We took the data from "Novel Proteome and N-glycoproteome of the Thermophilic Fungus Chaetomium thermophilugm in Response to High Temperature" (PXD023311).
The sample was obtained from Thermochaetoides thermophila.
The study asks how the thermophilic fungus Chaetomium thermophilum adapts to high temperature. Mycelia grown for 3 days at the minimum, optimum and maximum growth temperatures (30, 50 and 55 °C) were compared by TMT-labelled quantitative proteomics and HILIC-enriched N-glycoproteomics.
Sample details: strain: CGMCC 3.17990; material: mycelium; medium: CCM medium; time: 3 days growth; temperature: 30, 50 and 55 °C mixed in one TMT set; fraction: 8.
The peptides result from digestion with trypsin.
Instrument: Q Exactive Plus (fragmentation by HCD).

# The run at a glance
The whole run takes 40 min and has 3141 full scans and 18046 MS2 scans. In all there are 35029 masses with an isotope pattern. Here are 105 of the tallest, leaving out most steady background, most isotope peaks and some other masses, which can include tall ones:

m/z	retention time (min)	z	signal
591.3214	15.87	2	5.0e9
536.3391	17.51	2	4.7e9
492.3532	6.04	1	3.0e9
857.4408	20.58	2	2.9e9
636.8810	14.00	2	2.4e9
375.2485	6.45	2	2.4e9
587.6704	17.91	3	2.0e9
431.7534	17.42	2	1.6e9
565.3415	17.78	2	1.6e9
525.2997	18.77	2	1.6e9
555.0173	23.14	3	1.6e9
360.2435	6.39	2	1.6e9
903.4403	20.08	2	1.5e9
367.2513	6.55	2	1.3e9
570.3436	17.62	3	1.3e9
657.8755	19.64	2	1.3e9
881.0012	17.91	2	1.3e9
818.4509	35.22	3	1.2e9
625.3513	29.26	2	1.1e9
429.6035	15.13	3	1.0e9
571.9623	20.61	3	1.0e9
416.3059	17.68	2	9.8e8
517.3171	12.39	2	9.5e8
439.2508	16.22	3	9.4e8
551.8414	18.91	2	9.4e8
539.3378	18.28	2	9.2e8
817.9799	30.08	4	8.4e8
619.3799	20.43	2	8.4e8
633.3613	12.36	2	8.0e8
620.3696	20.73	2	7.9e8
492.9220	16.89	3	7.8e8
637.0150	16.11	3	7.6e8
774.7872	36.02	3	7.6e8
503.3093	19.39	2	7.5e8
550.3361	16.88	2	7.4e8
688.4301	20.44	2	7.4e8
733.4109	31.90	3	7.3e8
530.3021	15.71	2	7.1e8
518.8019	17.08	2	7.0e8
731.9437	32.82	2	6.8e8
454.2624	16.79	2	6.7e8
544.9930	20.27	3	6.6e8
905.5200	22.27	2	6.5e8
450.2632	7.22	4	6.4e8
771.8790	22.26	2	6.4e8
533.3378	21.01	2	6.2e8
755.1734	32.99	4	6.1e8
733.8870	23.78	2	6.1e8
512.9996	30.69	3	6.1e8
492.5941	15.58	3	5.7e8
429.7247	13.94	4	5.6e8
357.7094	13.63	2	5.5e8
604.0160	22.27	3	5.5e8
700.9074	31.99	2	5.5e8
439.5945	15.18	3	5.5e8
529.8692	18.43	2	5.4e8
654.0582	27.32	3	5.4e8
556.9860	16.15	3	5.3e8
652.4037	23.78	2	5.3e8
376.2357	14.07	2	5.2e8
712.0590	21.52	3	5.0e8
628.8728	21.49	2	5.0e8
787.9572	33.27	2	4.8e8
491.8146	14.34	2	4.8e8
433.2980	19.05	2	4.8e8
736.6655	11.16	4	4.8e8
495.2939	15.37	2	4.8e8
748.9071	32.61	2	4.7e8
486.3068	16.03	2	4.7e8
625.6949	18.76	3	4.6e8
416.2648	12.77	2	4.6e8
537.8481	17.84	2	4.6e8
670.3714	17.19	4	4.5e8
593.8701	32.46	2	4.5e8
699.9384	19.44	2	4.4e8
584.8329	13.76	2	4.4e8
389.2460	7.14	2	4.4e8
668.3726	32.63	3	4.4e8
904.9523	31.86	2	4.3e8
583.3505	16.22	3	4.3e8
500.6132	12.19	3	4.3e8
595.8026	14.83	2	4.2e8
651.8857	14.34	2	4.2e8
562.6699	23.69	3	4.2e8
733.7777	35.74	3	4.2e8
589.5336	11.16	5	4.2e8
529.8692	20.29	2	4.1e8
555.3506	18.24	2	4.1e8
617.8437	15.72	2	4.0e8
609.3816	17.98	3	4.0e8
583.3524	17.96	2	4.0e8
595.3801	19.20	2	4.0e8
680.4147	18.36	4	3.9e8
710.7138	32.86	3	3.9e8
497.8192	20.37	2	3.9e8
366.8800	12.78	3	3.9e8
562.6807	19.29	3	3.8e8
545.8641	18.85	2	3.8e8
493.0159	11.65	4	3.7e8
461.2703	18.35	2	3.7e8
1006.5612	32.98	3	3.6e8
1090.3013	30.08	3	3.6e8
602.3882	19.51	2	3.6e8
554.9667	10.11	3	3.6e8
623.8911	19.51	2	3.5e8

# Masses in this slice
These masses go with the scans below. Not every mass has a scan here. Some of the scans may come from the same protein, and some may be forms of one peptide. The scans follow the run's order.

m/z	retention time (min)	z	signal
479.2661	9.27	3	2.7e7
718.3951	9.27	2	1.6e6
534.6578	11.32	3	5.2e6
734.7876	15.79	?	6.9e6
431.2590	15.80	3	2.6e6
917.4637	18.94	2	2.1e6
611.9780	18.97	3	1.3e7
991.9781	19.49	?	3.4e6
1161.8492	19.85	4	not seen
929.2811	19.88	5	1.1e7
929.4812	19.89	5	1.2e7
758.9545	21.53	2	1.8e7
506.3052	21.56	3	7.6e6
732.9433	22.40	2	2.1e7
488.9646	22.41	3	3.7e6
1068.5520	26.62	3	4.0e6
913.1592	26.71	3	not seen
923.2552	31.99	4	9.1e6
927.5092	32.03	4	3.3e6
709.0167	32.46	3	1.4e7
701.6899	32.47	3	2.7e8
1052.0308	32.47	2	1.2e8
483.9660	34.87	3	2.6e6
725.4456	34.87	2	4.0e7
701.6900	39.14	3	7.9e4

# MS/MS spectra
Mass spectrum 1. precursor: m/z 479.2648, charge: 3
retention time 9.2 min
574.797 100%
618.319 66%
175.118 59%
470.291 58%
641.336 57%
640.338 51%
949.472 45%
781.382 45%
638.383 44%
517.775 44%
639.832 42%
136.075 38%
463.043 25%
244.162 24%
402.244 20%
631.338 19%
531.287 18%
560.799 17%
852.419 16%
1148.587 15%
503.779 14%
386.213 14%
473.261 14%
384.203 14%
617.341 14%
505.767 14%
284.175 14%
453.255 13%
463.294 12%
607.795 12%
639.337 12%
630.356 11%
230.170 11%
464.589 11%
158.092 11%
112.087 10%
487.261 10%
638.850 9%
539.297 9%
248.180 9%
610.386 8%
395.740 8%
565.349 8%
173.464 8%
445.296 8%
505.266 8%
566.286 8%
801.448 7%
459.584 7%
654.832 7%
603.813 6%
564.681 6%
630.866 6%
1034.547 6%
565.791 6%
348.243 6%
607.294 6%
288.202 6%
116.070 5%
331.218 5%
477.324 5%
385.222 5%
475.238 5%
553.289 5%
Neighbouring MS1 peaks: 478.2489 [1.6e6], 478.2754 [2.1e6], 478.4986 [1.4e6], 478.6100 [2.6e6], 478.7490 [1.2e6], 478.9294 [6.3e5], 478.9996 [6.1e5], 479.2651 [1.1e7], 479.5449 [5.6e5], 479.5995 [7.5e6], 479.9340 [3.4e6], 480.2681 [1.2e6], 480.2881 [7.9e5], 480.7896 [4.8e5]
Peak assignments:
- y1 +R, 175.118
- y2 +I, 288.202
- y3 +N, 402.244
- y4 +E, 531.287
- y5 +S, 618.319
- y6 +Y, 781.382
- y7 +A, 852.419
- y8 +P, 949.472
- y8²⁺, 475.238
- y9²⁺ +R, 553.289
- b1 +(tmt)-T, 331.218
- b2²⁺ +R, 244.162
- b6²⁺, 453.255
- b7 +E, 1034.547
- b7²⁺, 517.775
- b8 +N, 1148.587
- b8²⁺, 574.797
- b9²⁺ +I, 631.338
- y1-NH3, 158.092
- y3-NH3, 385.222
- b2-NH3, 470.291
- b3-NH3²⁺, 284.175
- b4-NH3, 638.383
- b5-NH3, 801.448
- b8-H2O²⁺, 565.791
- b8-NH3²⁺, 566.286
- precursor-H2O³⁺, 473.261
- immonium R-NH3, 112.087
- immonium Y, 136.075
- tag ion, 230.170
ID: (tmt)-TRPAYSENIR (firm, 99%)
Protein: Pentafunctional AROM polypeptide (CTHT_0008860, G0S061, Chaetomium thermophilum)

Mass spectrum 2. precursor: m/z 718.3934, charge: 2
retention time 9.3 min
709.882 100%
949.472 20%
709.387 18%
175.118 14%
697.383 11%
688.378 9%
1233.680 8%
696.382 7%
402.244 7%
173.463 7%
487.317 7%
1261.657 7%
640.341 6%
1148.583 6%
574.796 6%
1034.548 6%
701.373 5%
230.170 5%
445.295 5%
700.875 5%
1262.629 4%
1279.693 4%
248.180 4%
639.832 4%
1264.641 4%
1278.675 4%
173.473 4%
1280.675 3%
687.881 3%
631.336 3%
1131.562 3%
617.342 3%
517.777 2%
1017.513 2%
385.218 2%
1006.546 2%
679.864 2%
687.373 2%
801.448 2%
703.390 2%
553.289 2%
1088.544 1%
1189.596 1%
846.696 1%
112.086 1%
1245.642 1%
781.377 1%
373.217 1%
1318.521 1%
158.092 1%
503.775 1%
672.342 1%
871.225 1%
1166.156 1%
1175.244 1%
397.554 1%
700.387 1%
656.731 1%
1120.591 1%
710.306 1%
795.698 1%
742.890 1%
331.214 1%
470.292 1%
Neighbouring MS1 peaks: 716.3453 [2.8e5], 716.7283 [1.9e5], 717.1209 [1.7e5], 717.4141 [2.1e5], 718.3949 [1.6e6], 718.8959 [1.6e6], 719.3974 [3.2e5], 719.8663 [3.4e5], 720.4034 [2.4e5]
Same neutral mass as scan 1, at another charge and at about the same time. Shared peaks include that scan's b8, b8²⁺, b9²⁺, y1, y3, y6, y8 and y9²⁺.
Peak assignments:
- y1 +R, 175.118
- y3 +NI, 402.244
- y6 +YSE, 781.377
- y8 +PA, 949.472
- y9²⁺ +R, 553.289
- b1 +(tmt)-T, 331.214
- b2 +R, 487.317
- b7, 1034.548
- b7²⁺, 517.777
- b8 +N, 1148.583
- b8²⁺, 574.796
- b9 +I, 1261.657
- b9²⁺, 631.336
- y1-NH3, 158.092
- y3-NH3, 385.218
- y9-NH3, 1088.544
- b2-NH3, 470.292
- b5-NH3, 801.448
- b7-NH3, 1017.513
- b8-NH3, 1131.562
- a7, 1006.546
- a8, 1120.591
- a9, 1233.680
- precursor-H2O²⁺, 709.387
- precursor-NH3²⁺, 709.882
- immonium R-NH3, 112.086
- tag ion, 230.170
ID: (tmt)-TRPAYSENIR (firm, 98%)
Protein: Pentafunctional AROM polypeptide (CTHT_0008860, G0S061, Chaetomium thermophilum)

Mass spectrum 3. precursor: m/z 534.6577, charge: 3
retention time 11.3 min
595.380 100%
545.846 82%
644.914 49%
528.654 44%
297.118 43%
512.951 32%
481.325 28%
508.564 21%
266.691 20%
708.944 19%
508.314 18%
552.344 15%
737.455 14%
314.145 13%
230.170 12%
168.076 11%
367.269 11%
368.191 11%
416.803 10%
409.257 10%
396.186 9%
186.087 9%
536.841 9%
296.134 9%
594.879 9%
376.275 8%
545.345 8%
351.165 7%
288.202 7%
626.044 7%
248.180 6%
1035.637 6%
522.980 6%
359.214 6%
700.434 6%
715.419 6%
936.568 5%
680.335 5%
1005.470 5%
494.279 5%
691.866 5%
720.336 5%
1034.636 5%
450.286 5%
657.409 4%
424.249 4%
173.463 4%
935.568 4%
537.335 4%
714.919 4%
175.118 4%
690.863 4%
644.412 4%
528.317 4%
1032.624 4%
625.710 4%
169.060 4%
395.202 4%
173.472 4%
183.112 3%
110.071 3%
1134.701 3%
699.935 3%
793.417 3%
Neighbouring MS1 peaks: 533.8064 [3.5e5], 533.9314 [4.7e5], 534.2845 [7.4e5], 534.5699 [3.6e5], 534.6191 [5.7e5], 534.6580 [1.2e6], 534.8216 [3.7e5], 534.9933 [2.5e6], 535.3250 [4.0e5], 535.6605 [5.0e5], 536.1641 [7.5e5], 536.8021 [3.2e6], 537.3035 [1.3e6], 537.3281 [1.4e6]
Peak assignments:
- y1 +K(tmt), 376.275
- y2²⁺ +K(tmt), 367.269
- y3²⁺ +V, 416.803
- y4²⁺ +E, 481.325
- y5²⁺ +E, 545.846
- y6²⁺ +V, 595.380
- y7²⁺ +V, 644.914
- y8²⁺ +Q, 708.944
- y9²⁺ +G, 737.455
- b2 +QG, 186.087
- b3 +Q, 314.145
- y5-H2O²⁺, 536.841
- y5-NH3²⁺, 537.335
- y8-H2O²⁺, 699.935
- y8-NH3²⁺, 700.434
- b2-H2O, 168.076
- b2-NH3, 169.060
- b3-H2O, 296.134
- b3-NH3, 297.118
- b4-H2O, 395.202
- b4-NH3, 396.186
- precursor-H2O³⁺, 528.654
- int EEVK(tmt), 715.419
- tag ion, 230.170
ID: QGQVVEEVK(tmt)K(tmt) (firm, 99%)
Protein: 40S ribosomal protein S8 (CTHT_0005360, G0RY45, Chaetomium thermophilum)

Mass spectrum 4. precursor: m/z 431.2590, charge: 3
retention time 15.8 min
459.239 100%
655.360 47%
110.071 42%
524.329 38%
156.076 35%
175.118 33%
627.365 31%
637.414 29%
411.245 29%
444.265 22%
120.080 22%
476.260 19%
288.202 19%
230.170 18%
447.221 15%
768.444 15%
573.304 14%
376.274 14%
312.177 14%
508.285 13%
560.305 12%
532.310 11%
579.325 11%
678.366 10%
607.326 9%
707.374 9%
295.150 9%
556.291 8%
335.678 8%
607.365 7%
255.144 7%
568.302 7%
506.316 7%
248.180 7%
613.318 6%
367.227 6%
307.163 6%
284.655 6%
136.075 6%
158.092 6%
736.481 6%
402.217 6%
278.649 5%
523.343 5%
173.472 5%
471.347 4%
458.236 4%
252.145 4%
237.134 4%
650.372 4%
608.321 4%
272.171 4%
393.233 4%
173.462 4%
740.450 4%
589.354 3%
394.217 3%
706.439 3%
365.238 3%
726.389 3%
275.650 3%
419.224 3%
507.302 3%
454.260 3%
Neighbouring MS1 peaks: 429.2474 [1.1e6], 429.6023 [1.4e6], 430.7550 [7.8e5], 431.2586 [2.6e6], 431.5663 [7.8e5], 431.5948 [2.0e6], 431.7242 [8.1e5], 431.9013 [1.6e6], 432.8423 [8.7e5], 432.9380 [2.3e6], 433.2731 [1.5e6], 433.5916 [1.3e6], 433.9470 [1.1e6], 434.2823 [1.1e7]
Peak assignments:
- y1 +R, 175.118
- y2 +H, 312.177
- y3 +V, 411.245
- y4 +L, 524.329
- y5 +L, 637.414
- y6 +V, 736.481
- b2 +(tmt)-N(deam)G, 402.217
- b3 +G, 459.239
- b4 +P, 556.291
- b5 +V, 655.360
- b6 +L, 768.444
- y1-NH3, 158.092
- y2-NH3, 295.150
- y3-H2O, 393.233
- y3-NH3, 394.217
- y4-H2O, 506.316
- y4-NH3, 507.302
- a5, 627.365
- a6, 740.450
- int VH, 237.134
- immonium H, 110.071
- tag ion, 230.170
ID: (tmt)-N(deam)GGPVLLVHR (good, 95%)
Protein: Pentafunctional AROM polypeptide (CTHT_0008860, G0S061, Chaetomium thermophilum)

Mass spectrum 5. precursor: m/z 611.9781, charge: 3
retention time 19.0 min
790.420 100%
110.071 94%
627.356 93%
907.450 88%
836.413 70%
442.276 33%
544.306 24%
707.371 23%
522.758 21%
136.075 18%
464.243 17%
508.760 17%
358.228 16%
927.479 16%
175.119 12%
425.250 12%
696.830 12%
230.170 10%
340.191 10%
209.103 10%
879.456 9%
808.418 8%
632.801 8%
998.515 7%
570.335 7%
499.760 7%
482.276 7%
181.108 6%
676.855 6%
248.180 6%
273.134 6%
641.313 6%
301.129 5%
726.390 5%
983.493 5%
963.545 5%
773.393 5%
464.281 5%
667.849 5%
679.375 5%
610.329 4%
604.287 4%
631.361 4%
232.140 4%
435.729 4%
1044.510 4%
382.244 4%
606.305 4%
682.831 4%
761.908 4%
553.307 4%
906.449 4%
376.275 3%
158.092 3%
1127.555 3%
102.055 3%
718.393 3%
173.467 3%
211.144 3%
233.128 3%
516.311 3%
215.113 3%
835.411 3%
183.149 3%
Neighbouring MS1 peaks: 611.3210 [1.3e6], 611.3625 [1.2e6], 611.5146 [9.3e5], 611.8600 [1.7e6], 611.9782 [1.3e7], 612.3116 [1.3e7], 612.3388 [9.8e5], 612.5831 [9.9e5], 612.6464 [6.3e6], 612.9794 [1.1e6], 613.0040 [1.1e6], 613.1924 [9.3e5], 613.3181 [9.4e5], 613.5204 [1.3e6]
Peak assignments:
- y1 +R, 175.119
- y2 +G, 232.140
- y4 +PL, 442.276
- y5 +Q, 570.335
- y6 +G, 627.356
- y7 +Y, 790.420
- y8 +H, 927.479
- y8²⁺, 464.243
- y9 +A, 998.515
- y9²⁺, 499.760
- y10 +E, 1127.555
- b1 +(tmt)-Q, 358.228
- b2 +W, 544.306
- b3 +Y, 707.371
- b4 +E, 836.413
- b5 +A, 907.450
- b6 +H, 1044.510
- b6²⁺, 522.758
- b7²⁺ +Y, 604.287
- b8²⁺ +G, 632.801
- b9²⁺ +Q, 696.830
- y1-NH3, 158.092
- y2-NH3, 215.113
- y4-NH3, 425.250
- y5-NH3, 553.307
- y6-NH3, 610.329
- y7-NH3, 773.393
- a2, 516.311
- a3, 679.375
- a4, 808.418
- a5, 879.456
- precursor-NH3³⁺, 606.305
- int AH-CO, 181.108
- int PL-CO, 183.149
- int AH, 209.103
- int PL, 211.144
- int HY-CO, 273.134
- int HY, 301.129
- immonium E, 102.055
- immonium H, 110.071
- immonium Y, 136.075
- tag ion, 230.170
ID: (tmt)-QWYEAHYGQPLGR (firm, 99%)
Protein: 40S ribosomal protein S8 (CTHT_0005360, G0RY45, Chaetomium thermophilum)

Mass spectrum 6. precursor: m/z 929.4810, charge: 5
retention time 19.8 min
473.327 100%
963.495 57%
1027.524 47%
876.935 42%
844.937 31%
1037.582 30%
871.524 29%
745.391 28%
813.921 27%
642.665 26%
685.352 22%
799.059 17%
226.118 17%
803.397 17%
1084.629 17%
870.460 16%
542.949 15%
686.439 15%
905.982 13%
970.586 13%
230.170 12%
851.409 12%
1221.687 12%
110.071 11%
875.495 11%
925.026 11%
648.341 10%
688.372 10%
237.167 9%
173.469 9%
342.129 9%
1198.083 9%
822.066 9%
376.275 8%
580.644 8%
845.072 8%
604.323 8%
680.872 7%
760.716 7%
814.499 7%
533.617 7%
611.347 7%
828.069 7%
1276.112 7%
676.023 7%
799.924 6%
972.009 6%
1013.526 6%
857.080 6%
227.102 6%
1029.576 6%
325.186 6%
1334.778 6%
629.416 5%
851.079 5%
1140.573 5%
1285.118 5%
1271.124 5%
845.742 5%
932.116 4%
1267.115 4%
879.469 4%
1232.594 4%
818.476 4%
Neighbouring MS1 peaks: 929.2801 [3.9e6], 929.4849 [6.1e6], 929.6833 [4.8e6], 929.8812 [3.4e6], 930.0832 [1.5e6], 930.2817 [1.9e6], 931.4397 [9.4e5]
Peak assignments:
- y1 +K(tmt), 376.275
- y2 +P, 473.327
- y2²⁺, 237.167
- y4 +GV, 629.416
- y5 +G, 686.439
- y7 +GA, 814.499
- y8 +G, 871.524
- y9 +V, 970.586
- y10 +N, 1084.629
- y11 +H, 1221.687
- y11²⁺, 611.347
- y12 +L, 1334.778
- y15²⁺ +TTV, 818.476
- y16²⁺ +N, 875.495
- y17²⁺ +V, 925.026
- y19²⁺ +PQ, 1037.582
- b4, 688.372
- b5 +D, 803.397
- b8²⁺ +AEK(tmt), 680.872
- b9²⁺ +E, 745.391
- b10²⁺ +H, 813.921
- b10³⁺, 542.949
- b11²⁺ +L, 870.460
- b11³⁺, 580.644
- b12²⁺ +A, 905.982
- b12³⁺, 604.323
- b13²⁺ +D, 963.495
- b13³⁺, 642.665
- b14²⁺ +Q, 1027.524
- b14³⁺, 685.352
- b16²⁺ +PE, 1140.573
- b16³⁺, 760.716
- b17²⁺ +D, 1198.083
- b17³⁺, 799.059
- b18³⁺ +S, 828.069
- b19²⁺ +S, 1285.118
- b19³⁺, 857.080
- b21³⁺ +PQ, 932.116
- b18-H2O²⁺, 1232.594
- b19-H2O²⁺, 1276.112
- int QP, 226.118
- int PE, 227.102
- int PQV, 325.186
- int PED, 342.129
- immonium H, 110.071
- tag ion, 230.170
ID: (tmt)-IETDDAEK(tmt)EHLADQPEDSSPQVNTTVLHNVGGAGGVPK(tmt) with an M+1 precursor (firm, 98%)
Protein: 3-isopropylmalate dehydratase (CTHT_0030240, G0S3Q4, Chaetomium thermophilum)

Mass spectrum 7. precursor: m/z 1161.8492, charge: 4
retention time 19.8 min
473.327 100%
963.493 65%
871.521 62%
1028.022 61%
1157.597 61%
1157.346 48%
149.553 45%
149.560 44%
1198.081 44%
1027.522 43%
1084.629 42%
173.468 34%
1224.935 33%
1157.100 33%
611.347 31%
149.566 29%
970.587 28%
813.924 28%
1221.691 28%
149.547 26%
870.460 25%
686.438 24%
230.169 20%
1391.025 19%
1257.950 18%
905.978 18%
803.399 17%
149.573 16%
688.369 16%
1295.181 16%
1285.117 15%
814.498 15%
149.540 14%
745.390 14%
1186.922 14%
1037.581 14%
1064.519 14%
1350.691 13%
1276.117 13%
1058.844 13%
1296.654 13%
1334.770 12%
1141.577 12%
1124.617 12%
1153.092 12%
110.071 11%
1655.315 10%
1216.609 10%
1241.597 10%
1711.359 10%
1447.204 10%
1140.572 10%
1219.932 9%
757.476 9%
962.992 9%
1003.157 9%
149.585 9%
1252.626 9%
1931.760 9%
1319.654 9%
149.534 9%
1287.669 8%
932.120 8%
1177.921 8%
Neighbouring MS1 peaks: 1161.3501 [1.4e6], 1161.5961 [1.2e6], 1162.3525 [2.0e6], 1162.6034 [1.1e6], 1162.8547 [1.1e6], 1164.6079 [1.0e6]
Peak assignments:
- y2 +PK(tmt), 473.327
- y5 +GGV, 686.438
- y6 +A, 757.476
- y7 +G, 814.498
- y8 +G, 871.521
- y9 +V, 970.587
- y10 +N, 1084.629
- y11 +H, 1221.691
- y11²⁺, 611.347
- y12 +L, 1334.770
- y19²⁺, 1037.581
- y21²⁺ +SS, 1124.617
- y24²⁺ +PED, 1295.181
- y36³⁺, 1391.025
- b4, 688.369
- b5 +D, 803.399
- b9²⁺, 745.390
- b10²⁺ +H, 813.924
- b11²⁺ +L, 870.460
- b12²⁺ +A, 905.978
- b13²⁺ +D, 963.493
- b14²⁺ +Q, 1027.522
- b16²⁺ +PE, 1140.572
- b17²⁺ +D, 1198.081
- b18²⁺ +S, 1241.597
- b19²⁺ +S, 1285.117
- b21³⁺ +PQ, 932.120
- b22²⁺ +V, 1447.204
- b23³⁺ +N, 1003.157
- b27²⁺, 1711.359
- b28³⁺ +H, 1186.922
- b29³⁺ +N, 1224.935
- b30³⁺ +V, 1257.950
- b33³⁺ +GGA, 1319.654
- y25-NH3²⁺, 1350.691
- b19-H2O²⁺, 1276.117
- precursor-NH3⁴⁺, 1157.100
- immonium H, 110.071
- tag ion, 230.169
- b14²⁺ isotope, 1028.022
- precursor-NH3⁴⁺ isotope, 1157.346
- precursor-NH3⁴⁺ 2nd isotope, 1157.597
ID: (tmt)-IETDDAEK(tmt)EHLADQPEDSSPQVNTTVLHNVGGAGGVPK(tmt) with an M+2 precursor (firm, 99%)
Protein: 3-isopropylmalate dehydratase (CTHT_0030240, G0S3Q4, Chaetomium thermophilum)

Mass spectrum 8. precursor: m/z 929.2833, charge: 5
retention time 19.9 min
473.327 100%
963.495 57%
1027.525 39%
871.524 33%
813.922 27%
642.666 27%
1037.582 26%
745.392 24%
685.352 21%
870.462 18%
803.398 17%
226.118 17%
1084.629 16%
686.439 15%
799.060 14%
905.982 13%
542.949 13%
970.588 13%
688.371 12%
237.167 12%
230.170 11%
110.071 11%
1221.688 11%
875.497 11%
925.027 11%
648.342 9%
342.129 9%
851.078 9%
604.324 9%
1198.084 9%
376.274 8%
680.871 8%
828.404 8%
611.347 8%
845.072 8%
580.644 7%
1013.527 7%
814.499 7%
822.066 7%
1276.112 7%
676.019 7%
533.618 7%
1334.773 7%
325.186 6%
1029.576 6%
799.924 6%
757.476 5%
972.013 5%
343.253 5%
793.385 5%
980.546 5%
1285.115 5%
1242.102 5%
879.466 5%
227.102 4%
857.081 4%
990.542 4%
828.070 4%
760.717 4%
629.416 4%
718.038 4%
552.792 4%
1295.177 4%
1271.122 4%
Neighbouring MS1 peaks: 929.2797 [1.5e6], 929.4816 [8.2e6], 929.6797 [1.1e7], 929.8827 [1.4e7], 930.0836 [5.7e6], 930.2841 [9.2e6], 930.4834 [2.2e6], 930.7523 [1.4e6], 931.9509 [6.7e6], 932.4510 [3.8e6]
Peak assignments:
- y1 +K(tmt), 376.274
- y2 +P, 473.327
- y2²⁺, 237.167
- y4 +GV, 629.416
- y5 +G, 686.439
- y6 +A, 757.476
- y7 +G, 814.499
- y8 +G, 871.524
- y9 +V, 970.588
- y10 +N, 1084.629
- y11 +H, 1221.688
- y11²⁺, 611.347
- y12 +L, 1334.773
- y16²⁺, 875.497
- y17²⁺ +V, 925.027
- y19²⁺ +PQ, 1037.582
- y24²⁺, 1295.177
- b1 +(tmt)-I, 343.253
- b4 +ETD, 688.371
- b5 +D, 803.398
- b8²⁺ +AEK(tmt), 680.871
- b9²⁺ +E, 745.392
- b10²⁺ +H, 813.922
- b10³⁺, 542.949
- b11²⁺ +L, 870.462
- b11³⁺, 580.644
- b12²⁺ +A, 905.982
- b12³⁺, 604.324
- b13²⁺ +D, 963.495
- b13³⁺, 642.666
- b14²⁺ +Q, 1027.525
- b14³⁺, 685.352
- b16³⁺ +PE, 760.717
- b17²⁺ +D, 1198.084
- b17³⁺, 799.060
- b18³⁺ +S, 828.070
- b19²⁺ +S, 1285.115
- b19³⁺, 857.081
- y18-NH3²⁺, 980.546
- b19-H2O²⁺, 1276.112
- int QP, 226.118
- int PE, 227.102
- int PQV, 325.186
- int PED, 342.129
- immonium H, 110.071
- tag ion, 230.170
- b18³⁺ isotope, 828.404
ID: (tmt)-IETDDAEK(tmt)EHLADQPEDSSPQVNTTVLHNVGGAGGVPK(tmt) (firm, 99%)
Protein: 3-isopropylmalate dehydratase (CTHT_0030240, G0S3Q4, Chaetomium thermophilum)

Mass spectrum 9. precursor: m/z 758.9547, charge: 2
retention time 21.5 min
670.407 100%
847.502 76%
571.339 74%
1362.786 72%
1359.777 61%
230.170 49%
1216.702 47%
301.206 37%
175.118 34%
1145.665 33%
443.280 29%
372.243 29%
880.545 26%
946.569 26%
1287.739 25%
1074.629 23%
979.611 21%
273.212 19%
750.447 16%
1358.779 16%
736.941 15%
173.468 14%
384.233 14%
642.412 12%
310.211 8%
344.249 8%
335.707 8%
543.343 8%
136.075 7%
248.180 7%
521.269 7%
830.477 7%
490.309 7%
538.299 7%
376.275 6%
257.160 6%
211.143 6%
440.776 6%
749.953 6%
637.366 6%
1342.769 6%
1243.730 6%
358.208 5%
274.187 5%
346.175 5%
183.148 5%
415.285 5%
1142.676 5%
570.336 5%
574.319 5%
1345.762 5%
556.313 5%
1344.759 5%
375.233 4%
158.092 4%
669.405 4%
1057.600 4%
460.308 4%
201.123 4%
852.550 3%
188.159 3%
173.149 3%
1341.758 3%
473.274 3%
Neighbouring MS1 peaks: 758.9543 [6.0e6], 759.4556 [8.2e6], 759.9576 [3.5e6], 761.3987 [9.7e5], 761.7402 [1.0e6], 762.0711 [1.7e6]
Peak assignments:
- y1 +R, 175.118
- y2 +V, 274.187
- y3 +T, 375.233
- y4 +Y, 538.299
- y5 +V, 637.366
- y6 +I, 750.447
- y7 +P, 847.502
- y8 +V, 946.569
- y9 +Q, 1074.629
- y10 +A, 1145.665
- y11 +A, 1216.702
- b1 +(tmt)-A, 301.206
- b2 +A, 372.243
- b3 +A, 443.280
- b4 +Q, 571.339
- b5 +V, 670.407
- b7 +PI, 880.545
- b8 +V, 979.611
- b9 +Y, 1142.676
- b10 +T, 1243.730
- y1-NH3, 158.092
- y2-NH3, 257.160
- y3-NH3, 358.208
- y4-NH3, 521.269
- y7-NH3, 830.477
- y9-NH3, 1057.600
- a1, 273.212
- a2, 344.249
- a3, 415.285
- a4, 543.343
- a5, 642.412
- a7, 852.550
- precursor-H2O²⁺, 749.953
- int PI-CO, 183.148
- int TV, 201.123
- int PI, 211.143
- int VPI, 310.211
- int PIVY, 473.274
- int PIVYT, 574.319
- immonium Y, 136.075
- tag ion, 230.170
ID: (tmt)-AAAQVPIVYTVR (firm, 99%)
Protein: Pentafunctional AROM polypeptide (CTHT_0008860, G0S061, Chaetomium thermophilum)

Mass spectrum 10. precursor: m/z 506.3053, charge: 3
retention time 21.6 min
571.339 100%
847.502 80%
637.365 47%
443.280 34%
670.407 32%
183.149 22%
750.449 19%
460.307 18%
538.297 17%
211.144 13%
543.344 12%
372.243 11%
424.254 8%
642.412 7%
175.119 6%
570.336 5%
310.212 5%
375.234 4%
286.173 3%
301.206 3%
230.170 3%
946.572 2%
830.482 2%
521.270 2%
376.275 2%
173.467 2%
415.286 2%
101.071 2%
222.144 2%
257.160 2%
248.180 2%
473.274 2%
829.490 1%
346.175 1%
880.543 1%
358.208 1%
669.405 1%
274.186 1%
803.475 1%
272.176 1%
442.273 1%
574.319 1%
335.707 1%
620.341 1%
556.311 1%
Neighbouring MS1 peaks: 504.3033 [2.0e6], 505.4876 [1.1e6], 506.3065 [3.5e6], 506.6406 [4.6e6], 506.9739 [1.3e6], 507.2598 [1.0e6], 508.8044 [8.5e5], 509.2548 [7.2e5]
The same neutral mass as scan 9, at another charge and at about the same time. Shared peaks include scan 9's y1, y2, y3, y4, y5, y6, y7 and y8.
Peak assignments:
- y1 +R, 175.119
- y2 +V, 274.186
- y3 +T, 375.234
- y4 +Y, 538.297
- y5 +V, 637.365
- y6 +I, 750.449
- y7 +P, 847.502
- y7²⁺, 424.254
- y8 +V, 946.572
- b1 +(tmt)-A, 301.206
- b2 +A, 372.243
- b3 +A, 443.280
- b4 +Q, 571.339
- b5 +V, 670.407
- b7 +PI, 880.543
- y2-NH3, 257.160
- y3-NH3, 358.208
- y4-NH3, 521.270
- y5-NH3, 620.341
- y7-H2O, 829.490
- y7-NH3, 830.482
- a3, 415.286
- a4, 543.344
- a5, 642.412
- int PI-CO, 183.149
- int PI, 211.144
- int VPI, 310.212
- int PIVY, 473.274
- int PIVYT, 574.319
- immonium Q, 101.071
- tag ion, 230.170
ID: (tmt)-AAAQVPIVYTVR (firm, 99%)
Protein: Pentafunctional AROM polypeptide (CTHT_0008860, G0S061, Chaetomium thermophilum)

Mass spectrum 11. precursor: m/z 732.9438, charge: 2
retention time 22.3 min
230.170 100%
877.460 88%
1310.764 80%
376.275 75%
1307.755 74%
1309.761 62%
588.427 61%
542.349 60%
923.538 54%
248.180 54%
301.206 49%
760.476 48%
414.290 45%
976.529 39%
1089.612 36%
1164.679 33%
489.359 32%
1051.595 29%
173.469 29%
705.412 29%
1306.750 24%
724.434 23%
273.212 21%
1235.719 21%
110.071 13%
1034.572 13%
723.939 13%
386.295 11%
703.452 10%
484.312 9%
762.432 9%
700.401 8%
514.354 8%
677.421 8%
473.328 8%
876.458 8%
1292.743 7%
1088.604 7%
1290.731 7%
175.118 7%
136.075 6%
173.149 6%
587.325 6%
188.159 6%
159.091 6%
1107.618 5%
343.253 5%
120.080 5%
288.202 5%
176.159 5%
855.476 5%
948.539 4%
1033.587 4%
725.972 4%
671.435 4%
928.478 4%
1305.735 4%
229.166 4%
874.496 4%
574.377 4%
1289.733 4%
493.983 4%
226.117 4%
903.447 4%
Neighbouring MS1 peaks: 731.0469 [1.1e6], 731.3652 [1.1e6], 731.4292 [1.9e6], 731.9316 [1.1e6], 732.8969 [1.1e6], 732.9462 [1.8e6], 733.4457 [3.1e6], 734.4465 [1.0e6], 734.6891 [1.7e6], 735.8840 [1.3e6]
Peak assignments:
- y1 +K(tmt), 376.275
- y2 +I, 489.359
- y3 +V, 588.427
- y4 +D, 703.452
- y5 +G, 760.476
- y6 +Y, 923.538
- y7 +Q, 1051.595
- y8 +L, 1164.679
- b1 +(tmt)-A, 301.206
- b2 +L, 414.290
- b3 +Q, 542.349
- b4 +Y, 705.412
- b5 +G, 762.432
- b6 +D, 877.460
- b7 +V, 976.529
- b8 +I, 1089.612
- y7-H2O, 1033.587
- y7-NH3, 1034.572
- a1, 273.212
- a2, 386.295
- a3, 514.354
- a4, 677.421
- a7, 948.539
- precursor-H2O²⁺, 723.939
- precursor-NH3²⁺, 724.434
- immonium Y, 136.075
- tag ion, 230.170
ID: (tmt)-ALQYGDVIK(tmt) (firm, 99%)
Protein: Pentafunctional AROM polypeptide (CTHT_0008860, G0S061, Chaetomium thermophilum)

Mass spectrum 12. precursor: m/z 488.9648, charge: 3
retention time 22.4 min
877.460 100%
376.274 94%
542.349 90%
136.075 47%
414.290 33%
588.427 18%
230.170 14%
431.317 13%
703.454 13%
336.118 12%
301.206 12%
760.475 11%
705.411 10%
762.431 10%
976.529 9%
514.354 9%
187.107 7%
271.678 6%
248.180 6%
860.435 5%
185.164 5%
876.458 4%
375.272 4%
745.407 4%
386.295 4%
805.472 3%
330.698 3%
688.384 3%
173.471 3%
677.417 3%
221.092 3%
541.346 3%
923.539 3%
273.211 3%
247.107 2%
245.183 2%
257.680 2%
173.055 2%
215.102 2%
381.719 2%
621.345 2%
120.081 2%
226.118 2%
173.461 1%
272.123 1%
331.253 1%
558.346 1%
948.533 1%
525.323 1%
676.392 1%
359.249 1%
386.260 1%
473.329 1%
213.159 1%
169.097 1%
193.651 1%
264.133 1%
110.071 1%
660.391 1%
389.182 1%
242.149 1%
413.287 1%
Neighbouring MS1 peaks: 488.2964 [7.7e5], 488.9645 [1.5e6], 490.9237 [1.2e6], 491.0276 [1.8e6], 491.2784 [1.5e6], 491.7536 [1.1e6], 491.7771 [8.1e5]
Same neutral mass as scan 11, at another charge and at about the same time. The peaks in common include scan 11's b5, b6, b7, y1, y3, y4, y5 and y6.
Peak assignments:
- y1 +K(tmt), 376.274
- y2²⁺ +I, 245.183
- y3 +V, 588.427
- y4 +D, 703.454
- y5 +G, 760.475
- y6 +Y, 923.539
- b1 +(tmt)-A, 301.206
- b2 +L, 414.290
- b3 +Q, 542.349
- b4 +Y, 705.411
- b5 +G, 762.431
- b6 +D, 877.460
- b7 +V, 976.529
- y1-NH3, 359.249
- b3-NH3, 525.323
- b4-NH3, 688.384
- b5-NH3, 745.407
- b6-NH3, 860.435
- a1, 273.211
- a2, 386.295
- a3, 514.354
- a4, 677.417
- a7, 948.533
- int GD, 173.055
- int VI-CO, 185.164
- int DV-CO, 187.107
- int VI, 213.159
- int DV, 215.102
- int YG, 221.092
- int LQ, 242.149
- int GDV, 272.123
- int YGD, 336.118
- immonium Y, 136.075
- tag ion, 230.170
ID: (tmt)-ALQYGDVIK(tmt) (firm, 99%)
Protein: Pentafunctional AROM polypeptide (CTHT_0008860, G0S061, Chaetomium thermophilum)

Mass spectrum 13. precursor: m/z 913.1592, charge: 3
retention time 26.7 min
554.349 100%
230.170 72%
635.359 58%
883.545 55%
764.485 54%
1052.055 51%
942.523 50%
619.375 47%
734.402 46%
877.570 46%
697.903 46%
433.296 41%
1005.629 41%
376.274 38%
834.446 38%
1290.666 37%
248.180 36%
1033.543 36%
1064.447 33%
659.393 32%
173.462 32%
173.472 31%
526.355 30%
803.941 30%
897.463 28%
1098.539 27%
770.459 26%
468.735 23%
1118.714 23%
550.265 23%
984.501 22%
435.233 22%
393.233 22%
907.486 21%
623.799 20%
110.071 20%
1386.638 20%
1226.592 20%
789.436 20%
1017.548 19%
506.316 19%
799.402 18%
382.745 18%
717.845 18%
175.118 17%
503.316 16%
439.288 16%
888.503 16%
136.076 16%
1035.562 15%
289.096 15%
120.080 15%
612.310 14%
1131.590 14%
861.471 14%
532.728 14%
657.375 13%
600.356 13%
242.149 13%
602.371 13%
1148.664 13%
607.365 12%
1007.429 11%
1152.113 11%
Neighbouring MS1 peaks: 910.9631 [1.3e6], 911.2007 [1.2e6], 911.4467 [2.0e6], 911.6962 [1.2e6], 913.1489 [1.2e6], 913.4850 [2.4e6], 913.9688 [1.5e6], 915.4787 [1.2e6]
Peak assignments:
- y1 +R, 175.118
- y3 +PY, 435.233
- y6 +NK(tmt)E, 1035.562
- y7 +L, 1148.664
- y9²⁺ +FV, 697.903
- y11²⁺ +PD, 803.941
- y16²⁺, 1052.055
- b1 +(tmt)-Y, 393.233
- b2 +L, 506.316
- b3 +E, 635.359
- b5 +PG, 789.436
- b6 +V, 888.503
- b7 +E, 1017.548
- b8 +N, 1131.590
- b16²⁺, 1152.113
- a3, 607.365
- precursor-NH3³⁺, 907.486
- immonium F, 120.080
- immonium Y, 136.076
- tag ion, 230.170
ID: (tmt)-YLEPGVENPDFVLNK(tmt)EPYR (firm, 99%)
Protein: 3-isopropylmalate dehydratase (CTHT_0030240, G0S3Q4, Chaetomium thermophilum)

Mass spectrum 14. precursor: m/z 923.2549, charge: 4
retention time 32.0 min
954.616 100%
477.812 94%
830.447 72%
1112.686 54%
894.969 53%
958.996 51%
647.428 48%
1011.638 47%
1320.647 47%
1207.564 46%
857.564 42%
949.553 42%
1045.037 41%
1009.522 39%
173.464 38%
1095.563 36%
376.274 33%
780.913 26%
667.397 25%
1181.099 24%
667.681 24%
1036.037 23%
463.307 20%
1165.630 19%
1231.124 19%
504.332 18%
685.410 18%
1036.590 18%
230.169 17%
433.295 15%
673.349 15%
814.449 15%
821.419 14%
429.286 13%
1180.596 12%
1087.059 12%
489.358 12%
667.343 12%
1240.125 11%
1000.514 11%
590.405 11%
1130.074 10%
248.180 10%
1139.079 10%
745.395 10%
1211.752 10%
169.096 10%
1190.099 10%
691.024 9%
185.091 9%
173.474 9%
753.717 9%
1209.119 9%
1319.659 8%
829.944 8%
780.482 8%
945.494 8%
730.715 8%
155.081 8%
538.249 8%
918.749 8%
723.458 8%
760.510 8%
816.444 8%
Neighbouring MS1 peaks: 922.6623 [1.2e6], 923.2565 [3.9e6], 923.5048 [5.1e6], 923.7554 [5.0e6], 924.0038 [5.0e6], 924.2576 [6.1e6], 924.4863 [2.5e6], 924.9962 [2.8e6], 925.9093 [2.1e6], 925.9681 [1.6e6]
Peak assignments:
- y1 +K(tmt), 376.274
- y2 +L, 489.358
- y3 +T, 590.405
- y4 +G, 647.428
- y5 +I, 760.510
- y6 +P, 857.564
- y6²⁺, 429.286
- y7 +P, 954.616
- y7²⁺, 477.812
- y8 +G, 1011.638
- y9 +T, 1112.686
- y10 +V, 1211.752
- b11²⁺, 745.395
- b12²⁺ +A, 780.913
- b13²⁺ +V, 830.447
- b14²⁺ +E, 894.969
- b15²⁺ +Q, 958.996
- b16²⁺ +T, 1009.522
- b17²⁺ +A, 1045.037
- b18²⁺ +T, 1095.563
- b19²⁺ +S, 1139.079
- b21²⁺ +TT, 1240.125
- b16-H2O²⁺, 1000.514
- b17-H2O²⁺, 1036.037
- b18-NH3²⁺, 1087.059
- b19-H2O²⁺, 1130.074
- b20-H2O²⁺, 1180.596
- b20-NH3²⁺, 1181.099
- b21-H2O²⁺, 1231.124
- precursor-H2O⁴⁺, 918.749
- int GP, 155.081
- tag ion, 230.169
ID: (tmt)-FAVEVLRPMGC(cam)AVEQTATSTTVTGPPIGTLK(tmt) (firm, 99%)
Protein: Pentafunctional AROM polypeptide (CTHT_0008860, G0S061, Chaetomium thermophilum)

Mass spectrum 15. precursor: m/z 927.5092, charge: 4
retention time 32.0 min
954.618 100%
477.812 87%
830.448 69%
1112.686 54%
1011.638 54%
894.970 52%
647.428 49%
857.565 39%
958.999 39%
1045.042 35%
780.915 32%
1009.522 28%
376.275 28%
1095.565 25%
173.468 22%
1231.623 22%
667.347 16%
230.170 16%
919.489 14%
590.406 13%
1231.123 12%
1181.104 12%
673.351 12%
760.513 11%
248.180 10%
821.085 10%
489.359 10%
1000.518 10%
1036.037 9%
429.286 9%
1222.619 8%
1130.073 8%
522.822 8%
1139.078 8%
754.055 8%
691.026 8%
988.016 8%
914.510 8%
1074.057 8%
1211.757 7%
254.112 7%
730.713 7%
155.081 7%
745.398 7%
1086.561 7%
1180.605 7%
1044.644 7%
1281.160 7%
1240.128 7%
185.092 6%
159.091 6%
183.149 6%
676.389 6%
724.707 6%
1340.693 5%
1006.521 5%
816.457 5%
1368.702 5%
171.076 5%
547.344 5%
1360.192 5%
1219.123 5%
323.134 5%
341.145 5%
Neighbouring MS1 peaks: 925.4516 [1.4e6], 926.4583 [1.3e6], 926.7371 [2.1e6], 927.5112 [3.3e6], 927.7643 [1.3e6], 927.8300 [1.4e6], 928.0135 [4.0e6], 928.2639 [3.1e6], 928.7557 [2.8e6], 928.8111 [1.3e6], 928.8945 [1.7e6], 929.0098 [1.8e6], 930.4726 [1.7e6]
Peak assignments:
- y1 +K(tmt), 376.275
- y2 +L, 489.359
- y3 +T, 590.406
- y4 +G, 647.428
- y5 +I, 760.513
- y6 +P, 857.565
- y6²⁺, 429.286
- b3 +(tmt)-FAV, 547.344
- b4 +E, 676.389
- b7 +VLR, 1044.644
- b7²⁺, 522.822
- b11²⁺, 745.398
- b12²⁺ +A, 780.915
- b13²⁺ +V, 830.448
- b14²⁺ +E, 894.970
- b15²⁺ +Q, 958.999
- b16²⁺ +T, 1009.522
- b17²⁺ +A, 1045.042
- b18²⁺ +T, 1095.565
- b19²⁺ +S, 1139.078
- b21²⁺ +TT, 1240.128
- b24²⁺ +VTG, 1368.702
- b16-H2O²⁺, 1000.518
- b17-H2O²⁺, 1036.037
- b18-H2O²⁺, 1086.561
- b19-H2O²⁺, 1130.073
- b20-H2O²⁺, 1180.605
- b21-H2O²⁺, 1231.123
- b21-NH3²⁺, 1231.623
- b22-NH3²⁺, 1281.160
- b24-NH3²⁺, 1360.192
- int GP(ox), 171.076
- tag ion, 230.170
- b20-H2O²⁺ isotope, 1181.104
ID: (tmt)-FAVEVLRPMGC(cam)AVEQTATSTTVTGP(ox)PIGTLK(tmt) with an M+1 precursor (good, 90%)
Protein: Pentafunctional AROM polypeptide (CTHT_0008860, G0S061, Chaetomium thermophilum)

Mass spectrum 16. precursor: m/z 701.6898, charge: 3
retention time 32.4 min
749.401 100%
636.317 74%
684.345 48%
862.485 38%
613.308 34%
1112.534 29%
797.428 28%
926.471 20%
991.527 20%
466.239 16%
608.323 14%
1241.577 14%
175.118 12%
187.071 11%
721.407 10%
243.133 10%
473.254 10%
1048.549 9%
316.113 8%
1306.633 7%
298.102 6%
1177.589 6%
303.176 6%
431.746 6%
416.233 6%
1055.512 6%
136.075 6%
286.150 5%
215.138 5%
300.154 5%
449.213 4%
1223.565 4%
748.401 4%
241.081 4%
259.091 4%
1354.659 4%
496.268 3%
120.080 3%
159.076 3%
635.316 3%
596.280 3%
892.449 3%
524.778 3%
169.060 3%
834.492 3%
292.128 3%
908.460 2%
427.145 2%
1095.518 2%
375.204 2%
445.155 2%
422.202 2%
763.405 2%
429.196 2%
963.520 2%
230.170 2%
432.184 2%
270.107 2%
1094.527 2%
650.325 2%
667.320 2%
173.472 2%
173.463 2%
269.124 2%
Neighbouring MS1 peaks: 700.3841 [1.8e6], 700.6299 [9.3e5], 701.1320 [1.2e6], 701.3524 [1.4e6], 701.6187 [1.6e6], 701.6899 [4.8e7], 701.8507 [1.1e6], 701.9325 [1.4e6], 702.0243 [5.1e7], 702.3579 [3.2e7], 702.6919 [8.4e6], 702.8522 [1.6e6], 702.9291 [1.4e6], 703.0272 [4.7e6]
Peak assignments:
- y1 +R, 175.118
- y2 +Q, 303.176
- y3 +Y, 466.239
- y4 +F, 613.308
- y5 +A, 684.345
- y6 +L, 797.428
- y7 +E, 926.471
- y8 +E, 1055.512
- y9 +G, 1112.534
- y10 +E, 1241.577
- y11 +L, 1354.659
- b2 +(tmt)-AD, 416.233
- b3 +G, 473.254
- b4 +Y, 636.317
- b5 +I, 749.401
- b6 +L, 862.485
- b7 +E, 991.527
- b8 +G, 1048.549
- b9 +E, 1177.589
- b10 +E, 1306.633
- y2-NH3, 286.150
- y3-NH3, 449.213
- y4-NH3, 596.280
- y5-NH3, 667.320
- y7-H2O, 908.460
- y9-H2O, 1094.527
- y10-H2O, 1223.565
- a4, 608.323
- a5, 721.407
- a6, 834.492
- int EG-CO, 159.076
- int EG-H2O, 169.060
- int EG, 187.071
- int LE-CO, 215.138
- int EE-H2O, 241.081
- int LE, 243.133
- int EE, 259.091
- int YQ, 292.128
- int EGE-H2O, 298.102
- int LEG, 300.154
- int EGE, 316.113
- int LEGE, 429.196
- int EGEE, 445.155
- immonium F, 120.080
- immonium Y, 136.075
- tag ion, 230.170
ID: (tmt)-ADGYILEGEELAFYQR (firm, 99%)
Protein: 40S ribosomal protein S8 (CTHT_0005360, G0RY45, Chaetomium thermophilum)

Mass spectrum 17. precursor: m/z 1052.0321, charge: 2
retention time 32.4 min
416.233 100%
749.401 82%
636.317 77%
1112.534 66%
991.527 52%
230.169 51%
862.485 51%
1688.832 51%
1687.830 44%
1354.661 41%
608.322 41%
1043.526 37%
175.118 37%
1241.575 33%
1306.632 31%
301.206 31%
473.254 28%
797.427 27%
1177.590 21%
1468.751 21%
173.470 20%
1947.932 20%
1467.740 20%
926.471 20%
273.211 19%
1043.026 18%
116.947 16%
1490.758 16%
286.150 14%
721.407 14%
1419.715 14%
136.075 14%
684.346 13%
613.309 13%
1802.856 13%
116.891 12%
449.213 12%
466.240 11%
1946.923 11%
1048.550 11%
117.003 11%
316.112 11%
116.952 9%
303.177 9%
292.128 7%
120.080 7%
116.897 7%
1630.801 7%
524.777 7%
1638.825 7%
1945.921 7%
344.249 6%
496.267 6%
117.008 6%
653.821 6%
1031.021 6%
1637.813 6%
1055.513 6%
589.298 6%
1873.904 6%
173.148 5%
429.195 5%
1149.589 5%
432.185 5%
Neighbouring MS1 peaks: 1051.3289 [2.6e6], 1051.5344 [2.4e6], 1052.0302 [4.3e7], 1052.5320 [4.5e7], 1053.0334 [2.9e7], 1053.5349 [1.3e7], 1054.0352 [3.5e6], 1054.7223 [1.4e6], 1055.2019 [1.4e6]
The same neutral mass as scan 16, at another charge and at about the same time. The peaks in common include that scan's y4, y5, y6, y7, y8, y9, y10 and y11.
Peak assignments:
- y1 +R, 175.118
- y2 +Q, 303.177
- y3 +Y, 466.240
- y4 +F, 613.309
- y5 +A, 684.346
- y6 +L, 797.427
- y7 +E, 926.471
- y8 +E, 1055.513
- y9 +G, 1112.534
- y10 +E, 1241.575
- y11 +L, 1354.661
- y12 +I, 1467.740
- y13 +Y, 1630.801
- y14 +G, 1687.830
- y15 +D, 1802.856
- b1 +(tmt)-A, 301.206
- b2 +D, 416.233
- b3 +G, 473.254
- b4 +Y, 636.317
- b5 +I, 749.401
- b6 +L, 862.485
- b7 +E, 991.527
- b8 +G, 1048.550
- b9 +E, 1177.590
- b10 +E, 1306.632
- b11 +L, 1419.715
- b12 +A, 1490.758
- b13 +F, 1637.813
- y2-NH3, 286.150
- y3-NH3, 449.213
- a1, 273.211
- a4, 608.322
- a5, 721.407
- a9, 1149.589
- precursor-H2O²⁺, 1043.026
- precursor-NH3²⁺, 1043.526
- int YQ, 292.128
- int EGE, 316.112
- int LEGE, 429.195
- immonium F, 120.080
- immonium Y, 136.075
- tag ion, 230.169
- y12 isotope, 1468.751
- b13 isotope, 1638.825
- y14 isotope, 1688.832
ID: (tmt)-ADGYILEGEELAFYQR (firm, 99%)
Protein: 40S ribosomal protein S8 (CTHT_0005360, G0RY45, Chaetomium thermophilum)

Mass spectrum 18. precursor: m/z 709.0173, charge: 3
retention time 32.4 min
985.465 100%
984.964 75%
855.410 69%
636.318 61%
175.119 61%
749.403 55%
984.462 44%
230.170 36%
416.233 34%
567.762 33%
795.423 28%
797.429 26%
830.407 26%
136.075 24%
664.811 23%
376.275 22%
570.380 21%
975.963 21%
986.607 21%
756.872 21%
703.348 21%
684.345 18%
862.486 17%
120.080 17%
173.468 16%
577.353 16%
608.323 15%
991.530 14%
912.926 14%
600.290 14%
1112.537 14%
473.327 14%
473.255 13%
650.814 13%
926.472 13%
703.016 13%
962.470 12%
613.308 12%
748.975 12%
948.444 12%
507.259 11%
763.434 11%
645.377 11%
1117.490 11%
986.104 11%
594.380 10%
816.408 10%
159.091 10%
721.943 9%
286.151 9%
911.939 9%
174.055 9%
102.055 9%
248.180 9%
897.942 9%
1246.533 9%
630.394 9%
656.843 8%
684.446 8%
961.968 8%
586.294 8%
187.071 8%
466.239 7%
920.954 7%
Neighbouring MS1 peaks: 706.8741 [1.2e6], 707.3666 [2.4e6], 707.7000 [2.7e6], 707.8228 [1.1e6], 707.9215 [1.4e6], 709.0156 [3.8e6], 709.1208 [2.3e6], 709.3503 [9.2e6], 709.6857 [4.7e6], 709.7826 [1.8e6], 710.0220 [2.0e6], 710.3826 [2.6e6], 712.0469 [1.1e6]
Compared with scan 17, this peptide measures about 21.98 Da heavier. Recurring here: that scan's b5, b6, b7, y1, y3, y4, y5 and y6.
Peak assignments:
- y1 +R, 175.119
- y3 +YQ, 466.239
- y4 +F, 613.308
- y5 +A, 684.345
- y6 +L, 797.429
- y9²⁺ +GEE(na), 567.762
- y14²⁺, 855.410
- y15²⁺ +D, 912.926
- b2 +(tmt)-AD, 416.233
- b3 +G, 473.255
- b4 +Y, 636.318
- b5 +I, 749.403
- b6 +L, 862.486
- b7 +E, 991.530
- y2-NH3, 286.151
- y9-NH3, 1117.490
- y10-NH3, 1246.533
- a4, 608.323
- precursor-H2O³⁺, 703.016
- precursor-NH3³⁺, 703.348
- int EG, 187.071
- immonium E, 102.055
- immonium F, 120.080
- immonium Y, 136.075
- tag ion, 230.170
ID: (tmt)-ADGYILEGEELAFYQR with a sodium ion in place of a proton (+21.982 Da) (unlocalised) (good, 90%)
Protein: 40S ribosomal protein S8 (CTHT_0005360, G0RY45, Chaetomium thermophilum)

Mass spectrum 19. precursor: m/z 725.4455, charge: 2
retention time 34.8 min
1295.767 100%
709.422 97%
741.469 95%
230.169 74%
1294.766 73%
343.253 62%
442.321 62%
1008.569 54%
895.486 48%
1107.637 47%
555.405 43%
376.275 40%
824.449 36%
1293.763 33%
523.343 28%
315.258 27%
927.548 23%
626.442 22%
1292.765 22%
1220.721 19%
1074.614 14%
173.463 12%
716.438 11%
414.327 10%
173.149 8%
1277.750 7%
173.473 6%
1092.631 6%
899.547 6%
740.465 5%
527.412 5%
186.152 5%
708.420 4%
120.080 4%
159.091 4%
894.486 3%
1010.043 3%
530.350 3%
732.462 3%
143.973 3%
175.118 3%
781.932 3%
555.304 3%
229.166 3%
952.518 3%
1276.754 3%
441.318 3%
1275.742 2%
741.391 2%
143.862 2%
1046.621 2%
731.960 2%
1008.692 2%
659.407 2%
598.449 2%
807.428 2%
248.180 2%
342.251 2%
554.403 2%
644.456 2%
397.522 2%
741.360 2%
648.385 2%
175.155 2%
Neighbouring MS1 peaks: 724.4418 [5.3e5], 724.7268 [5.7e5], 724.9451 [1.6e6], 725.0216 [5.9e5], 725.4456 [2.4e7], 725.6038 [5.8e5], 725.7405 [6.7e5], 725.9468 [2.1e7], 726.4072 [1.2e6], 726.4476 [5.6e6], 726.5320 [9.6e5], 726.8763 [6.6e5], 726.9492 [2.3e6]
Peak assignments:
- y1 +K(tmt), 376.275
- y2 +F, 523.343
- y3 +W, 709.422
- y4 +D, 824.449
- y5 +A, 895.486
- y6 +L, 1008.569
- y7 +V, 1107.637
- b1 +(tmt)-L, 343.253
- b2 +V, 442.321
- b3 +L, 555.405
- b4 +A, 626.442
- b5 +D, 741.469
- b6 +W, 927.548
- b7 +F, 1074.614
- y4-NH3, 807.428
- a1, 315.258
- a2, 414.327
- a3, 527.412
- a4, 598.449
- a6, 899.547
- a7, 1046.621
- precursor-H2O²⁺, 716.438
- immonium F, 120.080
- immonium W, 159.091
- tag ion, 230.169
ID: (tmt)-LVLADWFK(tmt) (firm, 99%)
Protein: Methyltransferase type 11 domain-containing protein (CTHT_0062290, G0SE37, Chaetomium thermophilum)

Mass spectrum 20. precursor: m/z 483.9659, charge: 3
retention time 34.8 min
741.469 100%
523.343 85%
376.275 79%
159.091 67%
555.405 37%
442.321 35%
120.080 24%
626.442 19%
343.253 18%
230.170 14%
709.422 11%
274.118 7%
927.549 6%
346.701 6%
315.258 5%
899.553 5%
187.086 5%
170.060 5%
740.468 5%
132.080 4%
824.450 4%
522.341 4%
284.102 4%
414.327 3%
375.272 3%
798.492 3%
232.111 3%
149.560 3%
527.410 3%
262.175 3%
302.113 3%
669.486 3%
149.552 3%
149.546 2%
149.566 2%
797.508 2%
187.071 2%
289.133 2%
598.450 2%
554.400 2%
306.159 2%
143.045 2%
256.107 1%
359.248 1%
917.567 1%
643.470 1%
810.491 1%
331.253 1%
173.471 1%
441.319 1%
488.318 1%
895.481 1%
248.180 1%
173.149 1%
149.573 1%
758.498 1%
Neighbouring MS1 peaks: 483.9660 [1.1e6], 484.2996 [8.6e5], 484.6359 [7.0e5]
Same neutral mass as scan 19, at another charge and at about the same time. The peaks in common include scan 19's b4, b5, b6, y1, y2, y3, y4 and y5.
Peak assignments:
- y1 +K(tmt), 376.275
- y2 +F, 523.343
- y2²⁺, 262.175
- y3 +W, 709.422
- y4 +D, 824.450
- y5 +A, 895.481
- b1 +(tmt)-L, 343.253
- b2 +V, 442.321
- b3 +L, 555.405
- b4 +A, 626.442
- b5 +D, 741.469
- b6 +W, 927.549
- y1-NH3, 359.248
- y3-NH3²⁺, 346.701
- a1, 315.258
- a2, 414.327
- a3, 527.410
- a4, 598.450
- a6, 899.553
- int AD, 187.071
- int DW-CO, 274.118
- int DW, 302.113
- immonium F, 120.080
- immonium W, 159.091
- tag ion, 230.170
ID: (tmt)-LVLADWFK(tmt) (firm, 99%)
Protein: Methyltransferase type 11 domain-containing protein (CTHT_0062290, G0SE37, Chaetomium thermophilum)

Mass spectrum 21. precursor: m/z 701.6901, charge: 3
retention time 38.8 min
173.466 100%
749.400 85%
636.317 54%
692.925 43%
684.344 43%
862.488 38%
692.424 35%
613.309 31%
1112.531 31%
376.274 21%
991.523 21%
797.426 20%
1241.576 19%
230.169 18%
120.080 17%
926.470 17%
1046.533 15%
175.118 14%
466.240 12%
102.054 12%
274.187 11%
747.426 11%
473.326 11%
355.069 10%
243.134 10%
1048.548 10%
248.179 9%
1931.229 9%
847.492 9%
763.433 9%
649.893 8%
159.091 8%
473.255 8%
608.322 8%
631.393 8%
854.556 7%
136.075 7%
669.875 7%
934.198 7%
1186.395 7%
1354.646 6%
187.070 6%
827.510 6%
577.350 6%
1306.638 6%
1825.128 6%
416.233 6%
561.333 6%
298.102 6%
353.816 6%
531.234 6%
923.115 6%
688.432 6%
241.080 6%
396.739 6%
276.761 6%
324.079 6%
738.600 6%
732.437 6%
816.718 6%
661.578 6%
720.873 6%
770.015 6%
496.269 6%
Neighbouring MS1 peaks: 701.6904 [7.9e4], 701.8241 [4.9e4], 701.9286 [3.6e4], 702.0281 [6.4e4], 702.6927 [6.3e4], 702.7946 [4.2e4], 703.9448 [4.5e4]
The same precursor as scan 16, but 6 min later. Shared peaks include scan 16's y3, y4, y5, y6, y7, y9, y10 and y11.
Peak assignments:
- y1 +R, 175.118
- y3 +YQ, 466.240
- y4 +F, 613.309
- y5 +A, 684.344
- y6 +L, 797.426
- y7 +E, 926.470
- y9 +GE, 1112.531
- y10 +E, 1241.576
- y11 +L, 1354.646
- b2 +(tmt)-AD, 416.233
- b3 +G, 473.255
- b4 +Y, 636.317
- b5 +I, 749.400
- b6 +L, 862.488
- b7 +E, 991.523
- b8 +G, 1048.548
- b10 +EE, 1306.638
- a4, 608.322
- int EG, 187.070
- int LE, 243.134
- immonium E, 102.054
- immonium F, 120.080
- immonium Y, 136.075
- tag ion, 230.169
ID: (tmt)-ADGYILEGEELAFYQR (firm, 99%)
Protein: 40S ribosomal protein S8 (CTHT_0005360, G0RY45, Chaetomium thermophilum)

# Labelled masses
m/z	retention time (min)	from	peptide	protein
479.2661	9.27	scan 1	(tmt)-TRPAYSENIR	Pentafunctional AROM polypeptide (G0S061)
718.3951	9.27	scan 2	(tmt)-TRPAYSENIR	Pentafunctional AROM polypeptide (G0S061)
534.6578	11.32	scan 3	QGQVVEEVK(tmt)K(tmt)	40S ribosomal protein S8 (G0RY45)
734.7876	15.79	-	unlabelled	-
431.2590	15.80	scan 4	(tmt)-N(deam)GGPVLLVHR	Pentafunctional AROM polypeptide (G0S061)
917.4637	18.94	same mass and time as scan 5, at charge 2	(tmt)-QWYEAHYGQPLGR	40S ribosomal protein S8 (G0RY45)
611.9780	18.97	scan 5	(tmt)-QWYEAHYGQPLGR	40S ribosomal protein S8 (G0RY45)
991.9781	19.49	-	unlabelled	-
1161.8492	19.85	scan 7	(tmt)-IETDDAEK(tmt)EHLADQPEDSSPQVNTTVLHNVGGAGGVPK(tmt) with an M+2 precursor	3-isopropylmalate dehydratase (G0S3Q4)
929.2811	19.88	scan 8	(tmt)-IETDDAEK(tmt)EHLADQPEDSSPQVNTTVLHNVGGAGGVPK(tmt)	3-isopropylmalate dehydratase (G0S3Q4)
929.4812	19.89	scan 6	(tmt)-IETDDAEK(tmt)EHLADQPEDSSPQVNTTVLHNVGGAGGVPK(tmt) with an M+1 precursor	3-isopropylmalate dehydratase (G0S3Q4)
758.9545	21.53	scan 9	(tmt)-AAAQVPIVYTVR	Pentafunctional AROM polypeptide (G0S061)
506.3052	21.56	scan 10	(tmt)-AAAQVPIVYTVR	Pentafunctional AROM polypeptide (G0S061)
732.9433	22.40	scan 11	(tmt)-ALQYGDVIK(tmt)	Pentafunctional AROM polypeptide (G0S061)
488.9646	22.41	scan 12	(tmt)-ALQYGDVIK(tmt)	Pentafunctional AROM polypeptide (G0S061)
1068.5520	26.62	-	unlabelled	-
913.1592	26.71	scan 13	(tmt)-YLEPGVENPDFVLNK(tmt)EPYR	3-isopropylmalate dehydratase (G0S3Q4)
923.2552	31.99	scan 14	(tmt)-FAVEVLRPMGC(cam)AVEQTATSTTVTGPPIGTLK(tmt)	Pentafunctional AROM polypeptide (G0S061)
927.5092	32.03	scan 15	(tmt)-FAVEVLRPMGC(cam)AVEQTATSTTVTGP(ox)PIGTLK(tmt) with an M+1 precursor	Pentafunctional AROM polypeptide (G0S061)
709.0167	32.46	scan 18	(tmt)-ADGYILEGEELAFYQR with a sodium ion in place of a proton (+21.982 Da); the site is not settled	40S ribosomal protein S8 (G0RY45)
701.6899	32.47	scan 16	(tmt)-ADGYILEGEELAFYQR	40S ribosomal protein S8 (G0RY45)
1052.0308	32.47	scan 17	(tmt)-ADGYILEGEELAFYQR	40S ribosomal protein S8 (G0RY45)
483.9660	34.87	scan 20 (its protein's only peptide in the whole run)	(tmt)-LVLADWFK(tmt)	Methyltransferase type 11 domain-containing protein (G0SE37) (rests on one peptide)
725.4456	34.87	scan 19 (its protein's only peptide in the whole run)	(tmt)-LVLADWFK(tmt)	Methyltransferase type 11 domain-containing protein (G0SE37) (rests on one peptide)
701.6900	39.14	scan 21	(tmt)-ADGYILEGEELAFYQR	40S ribosomal protein S8 (G0RY45)

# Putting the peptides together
- Scans 1, 2, 4, 9, 10, 11, 12, 14 and 15: 5 peptides of Pentafunctional AROM polypeptide (CTHT_0008860, G0S061, Chaetomium thermophilum). These scans cover residues 684-714, 967-976, 990-999, 1109-1120 and 1199-1207 of its 1581 residues.
- Scans 3, 5, 16, 17, 18 and 21: 3 peptides of 40S ribosomal protein S8 (CTHT_0005360, G0RY45, Chaetomium thermophilum). These scans cover residues 111-123, 129-138 and 183-198 of its 202 residues.
- Scans 6, 7, 8 and 13: 2 peptides of 3-isopropylmalate dehydratase (CTHT_0030240, G0S3Q4, Chaetomium thermophilum). These scans cover residues 510-547 and 592-610 of its 783 residues.